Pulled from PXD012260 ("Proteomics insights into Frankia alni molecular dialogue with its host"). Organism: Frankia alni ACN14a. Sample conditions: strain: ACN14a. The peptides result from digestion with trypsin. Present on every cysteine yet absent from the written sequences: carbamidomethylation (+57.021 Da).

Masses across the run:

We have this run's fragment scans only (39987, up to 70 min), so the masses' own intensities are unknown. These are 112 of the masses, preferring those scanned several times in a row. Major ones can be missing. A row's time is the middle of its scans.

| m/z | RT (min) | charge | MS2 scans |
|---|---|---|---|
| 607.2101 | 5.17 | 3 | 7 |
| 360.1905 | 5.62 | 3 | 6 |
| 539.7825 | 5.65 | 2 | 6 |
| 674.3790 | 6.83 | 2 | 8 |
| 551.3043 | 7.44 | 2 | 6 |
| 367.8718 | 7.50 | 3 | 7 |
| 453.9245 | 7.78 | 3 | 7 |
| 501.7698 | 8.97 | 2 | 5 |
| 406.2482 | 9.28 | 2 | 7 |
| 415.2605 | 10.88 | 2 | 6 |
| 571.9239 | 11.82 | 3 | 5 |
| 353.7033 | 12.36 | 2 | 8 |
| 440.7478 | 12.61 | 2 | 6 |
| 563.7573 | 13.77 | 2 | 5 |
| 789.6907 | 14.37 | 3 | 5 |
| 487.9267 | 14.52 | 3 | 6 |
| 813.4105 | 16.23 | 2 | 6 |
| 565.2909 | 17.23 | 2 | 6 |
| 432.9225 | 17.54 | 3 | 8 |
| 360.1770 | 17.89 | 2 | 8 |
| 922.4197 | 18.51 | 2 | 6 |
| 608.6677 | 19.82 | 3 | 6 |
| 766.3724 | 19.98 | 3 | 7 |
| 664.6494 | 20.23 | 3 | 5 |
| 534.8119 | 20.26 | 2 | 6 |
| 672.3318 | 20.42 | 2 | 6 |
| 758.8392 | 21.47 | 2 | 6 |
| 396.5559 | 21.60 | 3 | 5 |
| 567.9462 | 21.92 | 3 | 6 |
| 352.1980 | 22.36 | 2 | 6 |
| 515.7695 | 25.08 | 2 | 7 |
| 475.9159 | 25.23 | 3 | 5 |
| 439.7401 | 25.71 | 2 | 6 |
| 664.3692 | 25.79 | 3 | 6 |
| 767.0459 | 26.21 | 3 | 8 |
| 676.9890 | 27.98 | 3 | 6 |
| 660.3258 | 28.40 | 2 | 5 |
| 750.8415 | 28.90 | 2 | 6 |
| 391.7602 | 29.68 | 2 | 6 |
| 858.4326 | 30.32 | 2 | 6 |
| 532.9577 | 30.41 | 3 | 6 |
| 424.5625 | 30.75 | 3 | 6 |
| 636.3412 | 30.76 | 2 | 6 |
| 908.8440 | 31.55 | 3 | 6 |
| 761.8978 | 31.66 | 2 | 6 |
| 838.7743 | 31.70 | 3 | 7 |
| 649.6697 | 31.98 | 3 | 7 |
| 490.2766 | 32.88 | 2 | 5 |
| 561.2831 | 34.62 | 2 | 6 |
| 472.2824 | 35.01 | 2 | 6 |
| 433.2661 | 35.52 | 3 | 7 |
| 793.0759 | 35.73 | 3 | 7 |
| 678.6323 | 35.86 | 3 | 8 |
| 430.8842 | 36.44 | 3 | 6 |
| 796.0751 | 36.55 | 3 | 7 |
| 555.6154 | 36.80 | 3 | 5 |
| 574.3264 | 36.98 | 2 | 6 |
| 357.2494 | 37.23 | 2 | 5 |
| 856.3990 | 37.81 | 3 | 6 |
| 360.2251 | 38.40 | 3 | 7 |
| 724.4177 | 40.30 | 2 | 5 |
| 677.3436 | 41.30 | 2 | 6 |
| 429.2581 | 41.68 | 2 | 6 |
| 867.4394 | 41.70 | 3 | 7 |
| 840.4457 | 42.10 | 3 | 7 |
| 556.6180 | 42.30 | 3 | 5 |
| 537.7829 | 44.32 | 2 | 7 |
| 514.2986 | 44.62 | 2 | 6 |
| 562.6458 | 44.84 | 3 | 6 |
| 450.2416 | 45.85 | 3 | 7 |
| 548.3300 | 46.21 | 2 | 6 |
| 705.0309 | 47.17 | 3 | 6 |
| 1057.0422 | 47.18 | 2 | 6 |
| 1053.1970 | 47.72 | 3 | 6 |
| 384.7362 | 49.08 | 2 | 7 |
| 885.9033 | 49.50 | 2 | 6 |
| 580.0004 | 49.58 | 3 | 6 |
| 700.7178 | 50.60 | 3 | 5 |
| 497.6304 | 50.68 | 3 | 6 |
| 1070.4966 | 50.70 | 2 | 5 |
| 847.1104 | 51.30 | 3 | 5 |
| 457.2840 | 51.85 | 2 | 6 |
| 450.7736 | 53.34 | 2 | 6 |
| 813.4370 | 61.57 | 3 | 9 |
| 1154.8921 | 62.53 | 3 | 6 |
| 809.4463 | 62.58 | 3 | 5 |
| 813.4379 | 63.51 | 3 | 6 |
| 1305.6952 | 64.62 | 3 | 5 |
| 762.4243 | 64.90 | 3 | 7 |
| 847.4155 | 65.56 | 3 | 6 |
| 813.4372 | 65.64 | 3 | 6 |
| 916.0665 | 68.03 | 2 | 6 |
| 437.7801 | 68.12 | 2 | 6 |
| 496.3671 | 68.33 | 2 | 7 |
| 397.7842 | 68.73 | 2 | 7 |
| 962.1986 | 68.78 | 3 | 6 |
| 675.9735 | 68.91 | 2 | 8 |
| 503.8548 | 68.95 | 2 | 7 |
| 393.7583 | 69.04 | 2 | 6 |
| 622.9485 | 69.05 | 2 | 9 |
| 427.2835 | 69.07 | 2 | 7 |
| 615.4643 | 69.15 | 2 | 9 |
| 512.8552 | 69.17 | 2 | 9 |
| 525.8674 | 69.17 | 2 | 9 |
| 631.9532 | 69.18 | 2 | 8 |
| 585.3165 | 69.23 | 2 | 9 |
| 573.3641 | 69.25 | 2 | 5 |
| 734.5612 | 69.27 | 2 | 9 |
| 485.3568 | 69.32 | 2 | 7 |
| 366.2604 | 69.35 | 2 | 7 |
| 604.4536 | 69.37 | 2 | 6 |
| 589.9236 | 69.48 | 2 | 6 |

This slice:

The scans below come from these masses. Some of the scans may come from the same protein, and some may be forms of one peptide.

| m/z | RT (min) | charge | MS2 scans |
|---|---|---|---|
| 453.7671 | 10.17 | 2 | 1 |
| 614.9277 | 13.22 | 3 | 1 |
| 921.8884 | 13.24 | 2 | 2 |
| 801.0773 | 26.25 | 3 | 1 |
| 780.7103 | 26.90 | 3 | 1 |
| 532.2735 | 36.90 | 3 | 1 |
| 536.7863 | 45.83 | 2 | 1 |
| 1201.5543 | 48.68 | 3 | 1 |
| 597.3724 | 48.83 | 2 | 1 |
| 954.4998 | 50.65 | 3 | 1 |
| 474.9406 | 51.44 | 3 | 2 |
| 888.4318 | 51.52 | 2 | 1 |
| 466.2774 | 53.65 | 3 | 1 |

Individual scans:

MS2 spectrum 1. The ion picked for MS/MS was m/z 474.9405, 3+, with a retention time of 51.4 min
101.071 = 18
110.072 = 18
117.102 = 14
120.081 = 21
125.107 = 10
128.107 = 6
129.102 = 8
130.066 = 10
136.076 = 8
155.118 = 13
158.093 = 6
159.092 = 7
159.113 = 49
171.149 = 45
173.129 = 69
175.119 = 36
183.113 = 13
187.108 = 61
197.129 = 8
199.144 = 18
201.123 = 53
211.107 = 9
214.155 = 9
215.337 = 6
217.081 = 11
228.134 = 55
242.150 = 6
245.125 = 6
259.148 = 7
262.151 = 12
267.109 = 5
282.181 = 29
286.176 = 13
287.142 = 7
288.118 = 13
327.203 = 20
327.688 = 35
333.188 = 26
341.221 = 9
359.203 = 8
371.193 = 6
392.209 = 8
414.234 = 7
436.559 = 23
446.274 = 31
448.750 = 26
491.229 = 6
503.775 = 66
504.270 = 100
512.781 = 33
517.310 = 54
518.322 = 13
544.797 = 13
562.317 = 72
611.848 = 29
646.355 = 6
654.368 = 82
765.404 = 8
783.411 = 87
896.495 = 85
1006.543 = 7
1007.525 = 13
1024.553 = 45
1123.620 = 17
Proposed peptides:
- LSVVQLEHALASR - 99%
From: ANTAR domain-containing protein (FRAAL6040, Q0RD10)
Fragment ions:
175.119 → y1
262.151 → y2
333.188 → y3
446.274 → y4
517.310 → y5
654.368 → y6
327.688 → y6++
783.411 → y7
392.209 → y7++
896.495 → y8
448.750 → y8++
1024.553 → y9
512.781 → y9++
1123.620 → y10
562.317 → y10++
611.848 → y11++
201.123 → b2
158.093 → y1-NH3
245.125 → y2-NH3
765.404 → y7-H2O
1006.543 → y9-H2O
1007.525 → y9-NH3
503.775 → y9-H2O++
504.270 → y9-NH3++
646.355 → y12-H2O++
183.113 → b2-H2O
282.181 → b3-H2O
173.129 → a2
159.113 → int(SV-CO)
171.149 → int(VV-CO)
187.108 → int(SV)
199.144 → int(VV)
214.155 → int(QL-CO)
228.134 → int(VQ)
242.150 → int(QL)
267.109 → int(EH)
286.176 → int(SVV)
327.203 → int(VVQ)
341.221 → int(VQL)
371.193 → int(QLE)
414.234 → int(SVVQ)
101.071 → imm Q
110.072 → imm H

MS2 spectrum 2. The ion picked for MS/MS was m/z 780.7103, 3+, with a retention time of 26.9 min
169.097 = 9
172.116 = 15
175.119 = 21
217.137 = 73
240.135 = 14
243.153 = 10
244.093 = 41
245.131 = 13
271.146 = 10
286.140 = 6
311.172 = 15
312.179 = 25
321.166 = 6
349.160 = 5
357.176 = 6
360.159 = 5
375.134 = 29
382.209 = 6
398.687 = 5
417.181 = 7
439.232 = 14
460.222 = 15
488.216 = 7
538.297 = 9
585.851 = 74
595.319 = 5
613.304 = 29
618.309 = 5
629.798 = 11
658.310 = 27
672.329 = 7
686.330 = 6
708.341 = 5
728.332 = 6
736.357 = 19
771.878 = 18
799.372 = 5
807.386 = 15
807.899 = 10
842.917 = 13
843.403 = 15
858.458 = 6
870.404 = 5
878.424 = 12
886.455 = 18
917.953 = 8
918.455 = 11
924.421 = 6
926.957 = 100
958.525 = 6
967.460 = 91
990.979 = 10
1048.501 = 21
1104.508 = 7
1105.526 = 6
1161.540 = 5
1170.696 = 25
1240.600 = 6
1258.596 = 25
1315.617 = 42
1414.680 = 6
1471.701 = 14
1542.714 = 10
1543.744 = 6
Proposed peptides:
- MIDGAPAAAAGVGPGHPAADTAEHR - 99%
From: ANTAR domain-containing protein (FRAAL6040, Q0RD10)
Fragment ions:
175.119 → y1
312.179 → y2
613.304 → y5
728.332 → y6
799.372 → y7
870.404 → y8
967.460 → y9
1104.508 → y10
1161.540 → y11
1258.596 → y12
629.798 → y12++
1315.617 → y13
658.310 → y13++
1414.680 → y14
1471.701 → y15
736.357 → y15++
771.878 → y16++
807.386 → y17++
842.917 → y18++
878.424 → y19++
926.957 → y20++
990.979 → y22++
1048.501 → y23++
245.131 → b2
360.159 → b3
417.181 → b4
488.216 → b5
917.953 → y20-H2O++
918.455 → y20-NH3++
217.137 → a2
460.222 → a5
169.097 → int(AP)
240.135 → int(APA)
244.093 → int(DGA)
286.140 → int(IDG)
311.172 → int(APAA)
349.160 → int(GPGH)
357.176 → int(IDGA)
382.209 → int(PAAAA)
439.232 → int(PAAAAG)

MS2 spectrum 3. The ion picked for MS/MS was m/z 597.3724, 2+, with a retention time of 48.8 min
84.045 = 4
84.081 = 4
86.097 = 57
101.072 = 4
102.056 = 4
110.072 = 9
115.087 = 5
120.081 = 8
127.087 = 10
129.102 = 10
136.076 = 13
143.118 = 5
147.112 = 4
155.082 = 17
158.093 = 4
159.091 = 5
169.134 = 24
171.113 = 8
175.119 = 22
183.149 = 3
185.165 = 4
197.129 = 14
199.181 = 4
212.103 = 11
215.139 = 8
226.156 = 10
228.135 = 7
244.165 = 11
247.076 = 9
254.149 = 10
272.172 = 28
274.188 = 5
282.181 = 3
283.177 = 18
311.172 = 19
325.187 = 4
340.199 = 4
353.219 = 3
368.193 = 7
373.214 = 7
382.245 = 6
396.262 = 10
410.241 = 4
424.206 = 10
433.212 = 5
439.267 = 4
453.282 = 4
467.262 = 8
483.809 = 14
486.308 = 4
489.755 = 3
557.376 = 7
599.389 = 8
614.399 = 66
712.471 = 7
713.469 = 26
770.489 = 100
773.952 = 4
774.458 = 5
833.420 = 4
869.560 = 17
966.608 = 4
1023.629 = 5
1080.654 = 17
Proposed peptides:
- IGGPVGVGALVVR - 99%
From: Cysteine desulfurase (iscS, Q0RDH5)
Fragment ions:
175.119 → y1
274.188 → y2
557.376 → y5
614.399 → y6
713.469 → y7
770.489 → y8
869.560 → y9
966.608 → y10
483.809 → y10++
1023.629 → y11
1080.654 → y12
171.113 → b2
228.135 → b3
325.187 → b4
158.093 → y1-NH3
143.118 → a2
127.087 → int(GP-CO)
155.082 → int(GP)
169.134 → int(PV-CO)
197.129 → int(PV)
212.103 → int(GGP)
254.149 → int(GPV)
311.172 → int(GGPV)
353.219 → int(PVGV)
410.241 → int(PVGVG)
86.097 → imm L/I

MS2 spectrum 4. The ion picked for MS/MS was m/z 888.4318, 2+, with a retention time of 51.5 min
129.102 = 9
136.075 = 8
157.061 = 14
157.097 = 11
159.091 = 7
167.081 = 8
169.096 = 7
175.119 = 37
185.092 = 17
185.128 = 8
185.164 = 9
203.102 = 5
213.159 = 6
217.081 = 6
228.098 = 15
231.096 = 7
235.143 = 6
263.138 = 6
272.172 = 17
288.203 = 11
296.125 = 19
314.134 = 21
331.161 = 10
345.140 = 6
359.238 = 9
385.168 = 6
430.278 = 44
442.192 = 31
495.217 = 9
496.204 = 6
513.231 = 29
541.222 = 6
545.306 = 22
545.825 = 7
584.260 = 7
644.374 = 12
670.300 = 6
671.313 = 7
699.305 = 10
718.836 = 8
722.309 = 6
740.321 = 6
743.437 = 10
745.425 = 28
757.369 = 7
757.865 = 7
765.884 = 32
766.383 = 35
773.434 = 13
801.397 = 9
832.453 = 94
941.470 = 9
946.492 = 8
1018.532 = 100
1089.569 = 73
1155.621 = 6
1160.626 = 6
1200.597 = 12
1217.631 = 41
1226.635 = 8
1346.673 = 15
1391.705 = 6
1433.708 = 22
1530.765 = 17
Proposed peptides:
- SSAPSEQAWSTVDAALR - 99%
From: ANTAR domain-containing protein (FRAAL6040, Q0RD10)
Fragment ions:
175.119 → y1
288.203 → y2
359.238 → y3
430.278 → y4
545.306 → y5
644.374 → y6
745.425 → y7
832.453 → y8
1018.532 → y9
1089.569 → y10
1217.631 → y11
1346.673 → y12
1433.708 → y13
1530.765 → y14
765.884 → y14++
801.397 → y15++
1200.597 → y11-NH3
757.369 → y14-NH3++
157.061 → b2-H2O
228.098 → b3-H2O
541.222 → b6-H2O
740.321 → b8-H2O
157.097 → int(PS-CO)
167.081 → int(PS-H2O)
169.096 → int(AP)
185.092 → int(PS)
185.128 → int(AL)
217.081 → int(SE)
296.125 → int(PSE-H2O)
314.134 → int(PSE)
345.140 → int(SEQ)
442.192 → int(PSEQ)
513.231 → int(PSEQA)
159.091 → imm W
757.865 → y14-NH3++ isotope
766.383 → y14++ isotope

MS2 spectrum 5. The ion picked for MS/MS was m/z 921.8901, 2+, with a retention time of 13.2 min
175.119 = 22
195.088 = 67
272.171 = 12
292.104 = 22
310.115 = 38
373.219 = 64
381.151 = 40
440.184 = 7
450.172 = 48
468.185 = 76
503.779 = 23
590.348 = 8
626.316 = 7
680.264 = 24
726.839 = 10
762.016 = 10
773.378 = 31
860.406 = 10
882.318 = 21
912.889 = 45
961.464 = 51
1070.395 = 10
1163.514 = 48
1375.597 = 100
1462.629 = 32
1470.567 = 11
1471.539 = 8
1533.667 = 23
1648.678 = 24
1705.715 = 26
Proposed peptides:
- HGDASPDSDTSPSTDTPR - 99%
From: ANTAR domain-containing protein (FRAAL6040, Q0RD10)
Fragment ions:
175.119 → y1
272.171 → y2
373.219 → y3
773.378 → y7
860.406 → y8
961.464 → y9
1163.514 → y11
1375.597 → y13
1462.629 → y14
1533.667 → y15
1648.678 → y16
1705.715 → y17
195.088 → b2
310.115 → b3
381.151 → b4
468.185 → b5
680.264 → b7
882.318 → b9
1070.395 → b11
1470.567 → b15
292.104 → b3-H2O
450.172 → b5-H2O
912.889 → precursor-H2O++

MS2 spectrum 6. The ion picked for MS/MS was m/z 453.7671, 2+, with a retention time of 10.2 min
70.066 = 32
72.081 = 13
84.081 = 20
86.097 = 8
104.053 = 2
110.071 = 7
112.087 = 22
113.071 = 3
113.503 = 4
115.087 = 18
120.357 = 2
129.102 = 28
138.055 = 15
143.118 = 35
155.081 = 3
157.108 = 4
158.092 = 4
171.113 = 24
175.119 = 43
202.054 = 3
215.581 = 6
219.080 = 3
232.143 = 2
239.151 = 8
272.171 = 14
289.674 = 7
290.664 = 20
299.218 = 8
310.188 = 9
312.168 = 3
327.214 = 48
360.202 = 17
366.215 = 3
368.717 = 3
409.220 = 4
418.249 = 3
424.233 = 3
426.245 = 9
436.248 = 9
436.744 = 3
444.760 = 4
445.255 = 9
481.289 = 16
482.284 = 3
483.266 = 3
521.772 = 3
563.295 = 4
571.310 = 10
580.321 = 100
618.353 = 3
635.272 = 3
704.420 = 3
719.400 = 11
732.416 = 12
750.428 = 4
Proposed peptides:
- AVRPGPPGR - 99%
From: ANTAR domain-containing protein (FRAAL6040, Q0RD10)
Fragment ions:
175.119 → y1
232.143 → y2
426.245 → y4
483.266 → y5
580.321 → y6
290.664 → y6++
368.717 → y7++
418.249 → y8++
171.113 → b2
327.214 → b3
481.289 → b5
289.674 → b6++
732.416 → b8
157.108 → y1-H2O
158.092 → y1-NH3
312.168 → y3-NH3
409.220 → y4-NH3
563.295 → y6-NH3
719.400 → y7-NH3
360.202 → y7-NH3++
310.188 → b3-NH3
143.118 → a2
299.218 → a3
704.420 → a8
444.760 → precursor-H2O++
445.255 → precursor-NH3++
155.081 → int(PG)
70.066 → imm P
72.081 → imm V
112.087 → imm R-NH3

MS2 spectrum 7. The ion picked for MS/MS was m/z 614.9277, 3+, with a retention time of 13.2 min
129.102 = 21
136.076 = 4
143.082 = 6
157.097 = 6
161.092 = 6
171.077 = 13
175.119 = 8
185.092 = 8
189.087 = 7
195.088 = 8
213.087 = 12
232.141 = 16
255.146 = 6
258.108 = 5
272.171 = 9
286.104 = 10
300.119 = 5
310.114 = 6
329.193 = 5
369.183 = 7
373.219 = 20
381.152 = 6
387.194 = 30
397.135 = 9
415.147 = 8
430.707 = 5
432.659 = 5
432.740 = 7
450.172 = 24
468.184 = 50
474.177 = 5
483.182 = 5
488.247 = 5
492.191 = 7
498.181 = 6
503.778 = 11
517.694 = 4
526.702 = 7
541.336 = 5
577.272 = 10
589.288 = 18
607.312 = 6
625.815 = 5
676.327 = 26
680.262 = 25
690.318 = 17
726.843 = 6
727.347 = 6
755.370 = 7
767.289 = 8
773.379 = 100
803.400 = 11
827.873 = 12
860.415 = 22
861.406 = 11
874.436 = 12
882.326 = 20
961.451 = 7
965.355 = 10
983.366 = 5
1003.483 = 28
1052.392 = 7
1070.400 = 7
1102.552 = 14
The same neutral mass as scan 5, at another charge and at about the same time. Shared peaks include scan 5's b9, b11, y1, y2, y3, y7, y8 and y9.
Proposed peptides:
- HGDASPDSDTSPSTDTPR - 99%
From: ANTAR domain-containing protein (FRAAL6040, Q0RD10)
Fragment ions:
175.119 → y1
272.171 → y2
373.219 → y3
488.247 → y4
589.288 → y5
676.327 → y6
773.379 → y7
387.194 → y7++
860.415 → y8
430.707 → y8++
961.451 → y9
195.088 → b2
310.114 → b3
381.152 → b4
468.184 → b5
680.262 → b7
767.289 → b8
882.326 → b9
983.366 → b10
492.191 → b10++
1070.400 → b11
255.146 → y2-NH3
755.370 → y7-H2O
450.172 → b5-H2O
432.659 → b9-H2O++
965.355 → b10-H2O
483.182 → b10-H2O++
1052.392 → b11-H2O
526.702 → b11-H2O++
157.097 → int(SP-CO)
161.092 → int(TS-CO)
171.077 → int(TS-H2O)
185.092 → int(SP)
189.087 → int(TS)
213.087 → int(PD)
300.119 → int(SPD)
415.147 → int(PDSD)

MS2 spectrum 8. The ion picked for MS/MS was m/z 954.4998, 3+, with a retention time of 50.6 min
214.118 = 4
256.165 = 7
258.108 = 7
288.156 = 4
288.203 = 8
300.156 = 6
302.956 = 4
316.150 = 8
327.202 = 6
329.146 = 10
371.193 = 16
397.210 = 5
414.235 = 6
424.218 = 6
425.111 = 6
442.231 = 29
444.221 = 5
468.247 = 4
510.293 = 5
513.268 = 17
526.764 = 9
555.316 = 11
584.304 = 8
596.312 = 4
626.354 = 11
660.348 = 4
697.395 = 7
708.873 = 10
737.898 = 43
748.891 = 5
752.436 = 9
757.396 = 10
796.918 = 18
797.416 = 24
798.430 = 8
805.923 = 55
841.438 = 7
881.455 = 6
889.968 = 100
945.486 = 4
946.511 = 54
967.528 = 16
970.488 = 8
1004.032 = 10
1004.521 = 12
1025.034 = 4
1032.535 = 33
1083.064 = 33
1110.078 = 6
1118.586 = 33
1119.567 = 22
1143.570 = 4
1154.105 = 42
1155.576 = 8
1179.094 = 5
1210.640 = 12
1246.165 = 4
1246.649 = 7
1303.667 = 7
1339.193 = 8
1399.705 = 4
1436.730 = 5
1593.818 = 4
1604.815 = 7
Proposed peptides:
- AIADALAATGDIPAPPPPAVSPNGPRPGDR - 99%
From: ANTAR domain-containing protein (FRAAL6040, Q0RD10)
Fragment ions:
444.221 → y4
526.764 → y10++
660.348 → y13++
708.873 → y14++
757.396 → y15++
805.923 → y16++
841.438 → y17++
889.968 → y18++
946.511 → y19++
1004.032 → y20++
1032.535 → y21++
1083.064 → y22++
1118.586 → y23++
1154.105 → y24++
1210.640 → y25++
1246.165 → y26++
1303.667 → y27++
1339.193 → y28++
256.165 → b3
371.193 → b4
442.231 → b5
555.316 → b6
626.354 → b7
697.395 → b8
798.430 → b9
970.488 → b11
1399.705 → y14-NH3
748.891 → y15-NH3++
1593.818 → y16-NH3
796.918 → y16-H2O++
797.416 → y16-NH3++
881.455 → y18-NH3++
1110.078 → y23-NH3++
424.218 → b5-H2O
414.235 → a5
258.108 → int(ADA)
300.156 → int(IAD)
327.202 → int(ALAA)
397.210 → int(DIPA)

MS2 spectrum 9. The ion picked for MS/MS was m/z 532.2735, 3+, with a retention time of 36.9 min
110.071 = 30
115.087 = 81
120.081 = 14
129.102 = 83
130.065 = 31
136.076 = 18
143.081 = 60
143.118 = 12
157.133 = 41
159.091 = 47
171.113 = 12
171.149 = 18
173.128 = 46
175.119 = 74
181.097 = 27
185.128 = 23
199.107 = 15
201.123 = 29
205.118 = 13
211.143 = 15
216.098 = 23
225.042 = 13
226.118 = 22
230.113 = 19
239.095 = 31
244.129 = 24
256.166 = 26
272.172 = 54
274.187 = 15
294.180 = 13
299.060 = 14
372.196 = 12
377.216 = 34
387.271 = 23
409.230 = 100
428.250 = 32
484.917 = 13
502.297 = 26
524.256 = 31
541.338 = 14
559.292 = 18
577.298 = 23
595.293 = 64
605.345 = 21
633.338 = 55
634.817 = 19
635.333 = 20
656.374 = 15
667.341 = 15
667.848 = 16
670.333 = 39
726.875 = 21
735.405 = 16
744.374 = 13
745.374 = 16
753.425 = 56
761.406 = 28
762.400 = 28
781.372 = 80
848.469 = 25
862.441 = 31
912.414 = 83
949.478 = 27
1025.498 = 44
Proposed peptides:
- AALADKLMWADHPR - 90%
From: Uncharacterized protein (FRAAL2387, Q0RN56)
Fragment ions:
175.119 → y1
272.172 → y2
409.230 → y3
205.118 → y3++
524.256 → y4
595.293 → y5
781.372 → y6
912.414 → y7
1025.498 → y8
577.298 → y9++
634.817 → y10++
670.333 → y11++
726.875 → y12++
484.917 → y12+++
762.400 → y13++
143.081 → b2
256.166 → b3
115.087 → a2
157.133 → int(AL-CO)
185.128 → int(AL)
244.129 → int(DK)
428.250 → int(LADK)
110.071 → imm H
159.091 → imm W

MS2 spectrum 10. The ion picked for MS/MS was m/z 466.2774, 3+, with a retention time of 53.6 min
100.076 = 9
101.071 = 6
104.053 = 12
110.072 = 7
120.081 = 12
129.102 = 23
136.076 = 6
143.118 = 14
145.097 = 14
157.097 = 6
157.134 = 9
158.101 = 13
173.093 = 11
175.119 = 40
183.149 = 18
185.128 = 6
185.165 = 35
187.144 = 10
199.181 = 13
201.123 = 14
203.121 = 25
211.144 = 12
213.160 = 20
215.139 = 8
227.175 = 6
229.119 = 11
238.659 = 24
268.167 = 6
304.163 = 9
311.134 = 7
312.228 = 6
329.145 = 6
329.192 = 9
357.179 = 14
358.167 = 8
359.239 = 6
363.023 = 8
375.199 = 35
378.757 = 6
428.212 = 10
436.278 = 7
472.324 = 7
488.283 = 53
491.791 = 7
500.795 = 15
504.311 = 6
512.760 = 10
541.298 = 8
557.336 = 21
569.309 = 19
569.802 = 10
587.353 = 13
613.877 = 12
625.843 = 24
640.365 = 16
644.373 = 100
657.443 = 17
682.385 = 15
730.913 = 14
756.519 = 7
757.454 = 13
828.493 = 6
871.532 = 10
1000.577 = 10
Proposed peptides:
- VIVEQAIGVLAER - 99%
From: ANTAR domain-containing protein (FRAAL6040, Q0RD10)
Fragment ions:
175.119 → y1
304.163 → y2
375.199 → y3
488.283 → y4
587.353 → y5
644.373 → y6
757.454 → y7
828.493 → y8
213.160 → b2
312.228 → b3
640.365 → b6
185.165 → a2
311.134 → int(EQA-H2O)
329.145 → int(EQA)
357.179 → int(VEQ)
428.212 → int(VEQA)
101.071 → imm Q

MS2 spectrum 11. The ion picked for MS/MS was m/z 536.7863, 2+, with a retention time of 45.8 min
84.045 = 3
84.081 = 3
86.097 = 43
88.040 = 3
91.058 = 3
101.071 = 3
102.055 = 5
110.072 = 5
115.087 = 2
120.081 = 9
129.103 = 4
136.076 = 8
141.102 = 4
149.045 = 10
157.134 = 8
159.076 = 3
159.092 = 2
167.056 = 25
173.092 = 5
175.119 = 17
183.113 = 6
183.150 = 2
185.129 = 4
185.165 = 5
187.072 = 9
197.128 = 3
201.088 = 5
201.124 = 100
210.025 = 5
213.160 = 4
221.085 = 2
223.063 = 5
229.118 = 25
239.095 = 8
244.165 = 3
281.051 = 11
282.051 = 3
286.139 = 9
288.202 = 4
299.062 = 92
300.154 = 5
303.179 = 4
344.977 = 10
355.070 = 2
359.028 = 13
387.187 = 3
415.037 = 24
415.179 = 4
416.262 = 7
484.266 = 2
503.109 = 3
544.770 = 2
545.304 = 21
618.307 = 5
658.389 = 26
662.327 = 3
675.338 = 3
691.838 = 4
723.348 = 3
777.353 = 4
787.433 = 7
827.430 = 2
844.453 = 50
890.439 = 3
Proposed peptides:
- DLGEIEQLR - 99%
From: ANTAR domain-containing protein (FRAAL6040, Q0RD10)
Fragment ions:
175.119 → y1
288.202 → y2
416.262 → y3
545.304 → y4
658.389 → y5
787.433 → y6
844.453 → y7
229.118 → b2
286.139 → b3
415.179 → b4
827.430 → y7-NH3
88.040 → a1
201.124 → a2
387.187 → a4
159.076 → int(GE-CO)
187.072 → int(GE)
300.154 → int(LGE)
84.045 → imm E-H2O
86.097 → imm L/I
101.071 → imm Q
102.055 → imm E

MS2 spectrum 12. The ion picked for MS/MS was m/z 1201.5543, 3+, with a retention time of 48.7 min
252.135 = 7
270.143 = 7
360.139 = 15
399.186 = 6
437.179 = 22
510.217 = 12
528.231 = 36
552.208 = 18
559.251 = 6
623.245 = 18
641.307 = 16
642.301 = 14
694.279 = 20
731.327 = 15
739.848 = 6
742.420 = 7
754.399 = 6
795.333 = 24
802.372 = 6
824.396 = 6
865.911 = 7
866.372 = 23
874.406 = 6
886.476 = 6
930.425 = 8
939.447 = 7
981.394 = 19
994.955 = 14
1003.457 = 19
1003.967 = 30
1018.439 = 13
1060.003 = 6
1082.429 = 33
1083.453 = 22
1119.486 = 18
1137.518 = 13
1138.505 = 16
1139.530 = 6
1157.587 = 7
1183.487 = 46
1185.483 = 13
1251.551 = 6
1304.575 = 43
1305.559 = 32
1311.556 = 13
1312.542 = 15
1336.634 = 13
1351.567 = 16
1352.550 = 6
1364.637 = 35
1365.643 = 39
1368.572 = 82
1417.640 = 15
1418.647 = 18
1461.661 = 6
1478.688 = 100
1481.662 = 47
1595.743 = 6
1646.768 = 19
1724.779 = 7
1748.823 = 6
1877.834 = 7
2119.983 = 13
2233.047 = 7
Proposed peptides: no peptide assigned

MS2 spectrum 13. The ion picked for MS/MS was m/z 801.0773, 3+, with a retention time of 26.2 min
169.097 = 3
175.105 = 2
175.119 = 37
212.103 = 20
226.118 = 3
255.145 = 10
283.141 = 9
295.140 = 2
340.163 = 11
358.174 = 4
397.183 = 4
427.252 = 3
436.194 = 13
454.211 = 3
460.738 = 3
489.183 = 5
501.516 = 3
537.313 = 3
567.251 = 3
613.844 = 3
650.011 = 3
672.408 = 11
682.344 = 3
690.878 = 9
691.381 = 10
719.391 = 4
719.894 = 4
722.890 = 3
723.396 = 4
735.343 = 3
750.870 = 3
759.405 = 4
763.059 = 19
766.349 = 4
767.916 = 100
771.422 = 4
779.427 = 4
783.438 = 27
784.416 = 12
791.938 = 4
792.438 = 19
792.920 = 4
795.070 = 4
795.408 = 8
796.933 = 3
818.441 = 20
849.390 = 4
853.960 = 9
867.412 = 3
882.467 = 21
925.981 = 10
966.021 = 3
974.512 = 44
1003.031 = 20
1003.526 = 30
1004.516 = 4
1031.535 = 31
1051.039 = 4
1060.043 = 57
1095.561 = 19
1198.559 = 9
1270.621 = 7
Proposed peptides:
- GGPAGGGPSGATPGPGPGPGGAPRPAPPR - 99%
From: ANTAR domain-containing protein (FRAAL6040, Q0RD10)
Fragment ions:
175.119 → y1
537.313 → y5
613.844 → y13++
690.878 → y15++
719.391 → y16++
767.916 → y17++
818.441 → y18++
853.960 → y19++
882.467 → y20++
925.981 → y21++
974.512 → y22++
1003.031 → y23++
1031.535 → y24++
1060.043 → y25++
1095.561 → y26++
763.059 → y27+++
212.103 → b3
283.141 → b4
340.163 → b5
397.183 → b6
454.211 → b7
766.349 → b11
255.145 → y2-NH3
759.405 → y17-NH3++
1051.039 → y25-H2O++
436.194 → b7-H2O
849.390 → b12-H2O
795.070 → precursor-H2O+++
795.408 → precursor-NH3+++
169.097 → int(PA)
226.118 → int(GPA)
691.381 → y15++ isotope
719.894 → y16++ isotope
1003.526 → y23++ isotope

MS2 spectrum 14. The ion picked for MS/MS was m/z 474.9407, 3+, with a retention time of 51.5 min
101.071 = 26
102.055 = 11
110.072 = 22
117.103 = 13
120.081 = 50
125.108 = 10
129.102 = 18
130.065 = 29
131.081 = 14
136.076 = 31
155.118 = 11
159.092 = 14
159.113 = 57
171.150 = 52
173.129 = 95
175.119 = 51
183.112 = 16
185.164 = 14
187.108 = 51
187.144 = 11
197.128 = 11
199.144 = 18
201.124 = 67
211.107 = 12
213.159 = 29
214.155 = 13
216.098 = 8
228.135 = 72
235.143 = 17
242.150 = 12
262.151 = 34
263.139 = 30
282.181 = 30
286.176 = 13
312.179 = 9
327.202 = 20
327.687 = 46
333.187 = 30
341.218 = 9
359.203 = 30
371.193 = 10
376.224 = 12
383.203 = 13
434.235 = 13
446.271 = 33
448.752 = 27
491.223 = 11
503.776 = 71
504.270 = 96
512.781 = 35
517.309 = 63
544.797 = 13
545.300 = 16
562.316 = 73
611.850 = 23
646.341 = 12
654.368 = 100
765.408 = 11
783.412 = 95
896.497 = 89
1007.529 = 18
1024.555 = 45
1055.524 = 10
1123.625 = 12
Same precursor as scan 1 and at about the same time. The peaks in common include that scan's y7, y8, y8++, y9, y9++, y10, y10++ and y11++.
Proposed peptides:
- LSVVQLEHALASR - 99%
From: ANTAR domain-containing protein (FRAAL6040, Q0RD10)
Fragment ions:
175.119 → y1
262.151 → y2
333.187 → y3
446.271 → y4
517.309 → y5
654.368 → y6
327.687 → y6++
783.412 → y7
896.497 → y8
448.752 → y8++
1024.555 → y9
512.781 → y9++
1123.625 → y10
562.316 → y10++
611.850 → y11++
201.124 → b2
765.408 → y7-H2O
383.203 → y7-H2O++
1007.529 → y9-NH3
503.776 → y9-H2O++
504.270 → y9-NH3++
183.112 → b2-H2O
282.181 → b3-H2O
173.129 → a2
159.113 → int(SV-CO)
171.150 → int(VV-CO)
187.108 → int(SV)
199.144 → int(VV)
214.155 → int(QL-CO)
228.135 → int(VQ)
242.150 → int(QL)
286.176 → int(SVV)
327.202 → int(VVQ)
341.218 → int(VQL)
371.193 → int(QLE)
101.071 → imm Q
102.055 → imm E
110.072 → imm H

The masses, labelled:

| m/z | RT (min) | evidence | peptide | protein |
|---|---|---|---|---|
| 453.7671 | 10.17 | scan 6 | AVRPGPPGR | ANTAR domain-containing protein (Q0RD10) |
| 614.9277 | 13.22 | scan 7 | HGDASPDSDTSPSTDTPR | ANTAR domain-containing protein (Q0RD10) |
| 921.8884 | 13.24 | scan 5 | HGDASPDSDTSPSTDTPR | ANTAR domain-containing protein (Q0RD10) |
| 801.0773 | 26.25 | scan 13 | GGPAGGGPSGATPGPGPGPGGAPRPAPPR | ANTAR domain-containing protein (Q0RD10) |
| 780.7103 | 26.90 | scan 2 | MIDGAPAAAAGVGPGHPAADTAEHR | ANTAR domain-containing protein (Q0RD10) |
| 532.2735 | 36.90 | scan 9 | AALADKLMWADHPR | Uncharacterized protein (Q0RN56) |
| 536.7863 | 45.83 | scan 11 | DLGEIEQLR | ANTAR domain-containing protein (Q0RD10) |
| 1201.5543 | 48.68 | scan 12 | unlabelled | - |
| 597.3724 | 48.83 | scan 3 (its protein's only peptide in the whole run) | IGGPVGVGALVVR | iscS (rests on one peptide) |
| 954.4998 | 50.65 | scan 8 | AIADALAATGDIPAPPPPAVSPNGPRPGDR | ANTAR domain-containing protein (Q0RD10) |
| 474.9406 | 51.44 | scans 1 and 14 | LSVVQLEHALASR | ANTAR domain-containing protein (Q0RD10) |
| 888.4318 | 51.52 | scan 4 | SSAPSEQAWSTVDAALR | ANTAR domain-containing protein (Q0RD10) |
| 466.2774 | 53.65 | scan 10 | VIVEQAIGVLAER | ANTAR domain-containing protein (Q0RD10) |

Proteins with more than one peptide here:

- Scans 1, 2, 4, 5, 6, 7, 8, 10, 11, 13 and 14: 9 peptides of ANTAR domain-containing protein (FRAAL6040, Q0RD10). These scans cover residues 16-32, 81-105, 148-177, 261-278, 367-375, 466-500 and 549-577 of its 583 residues.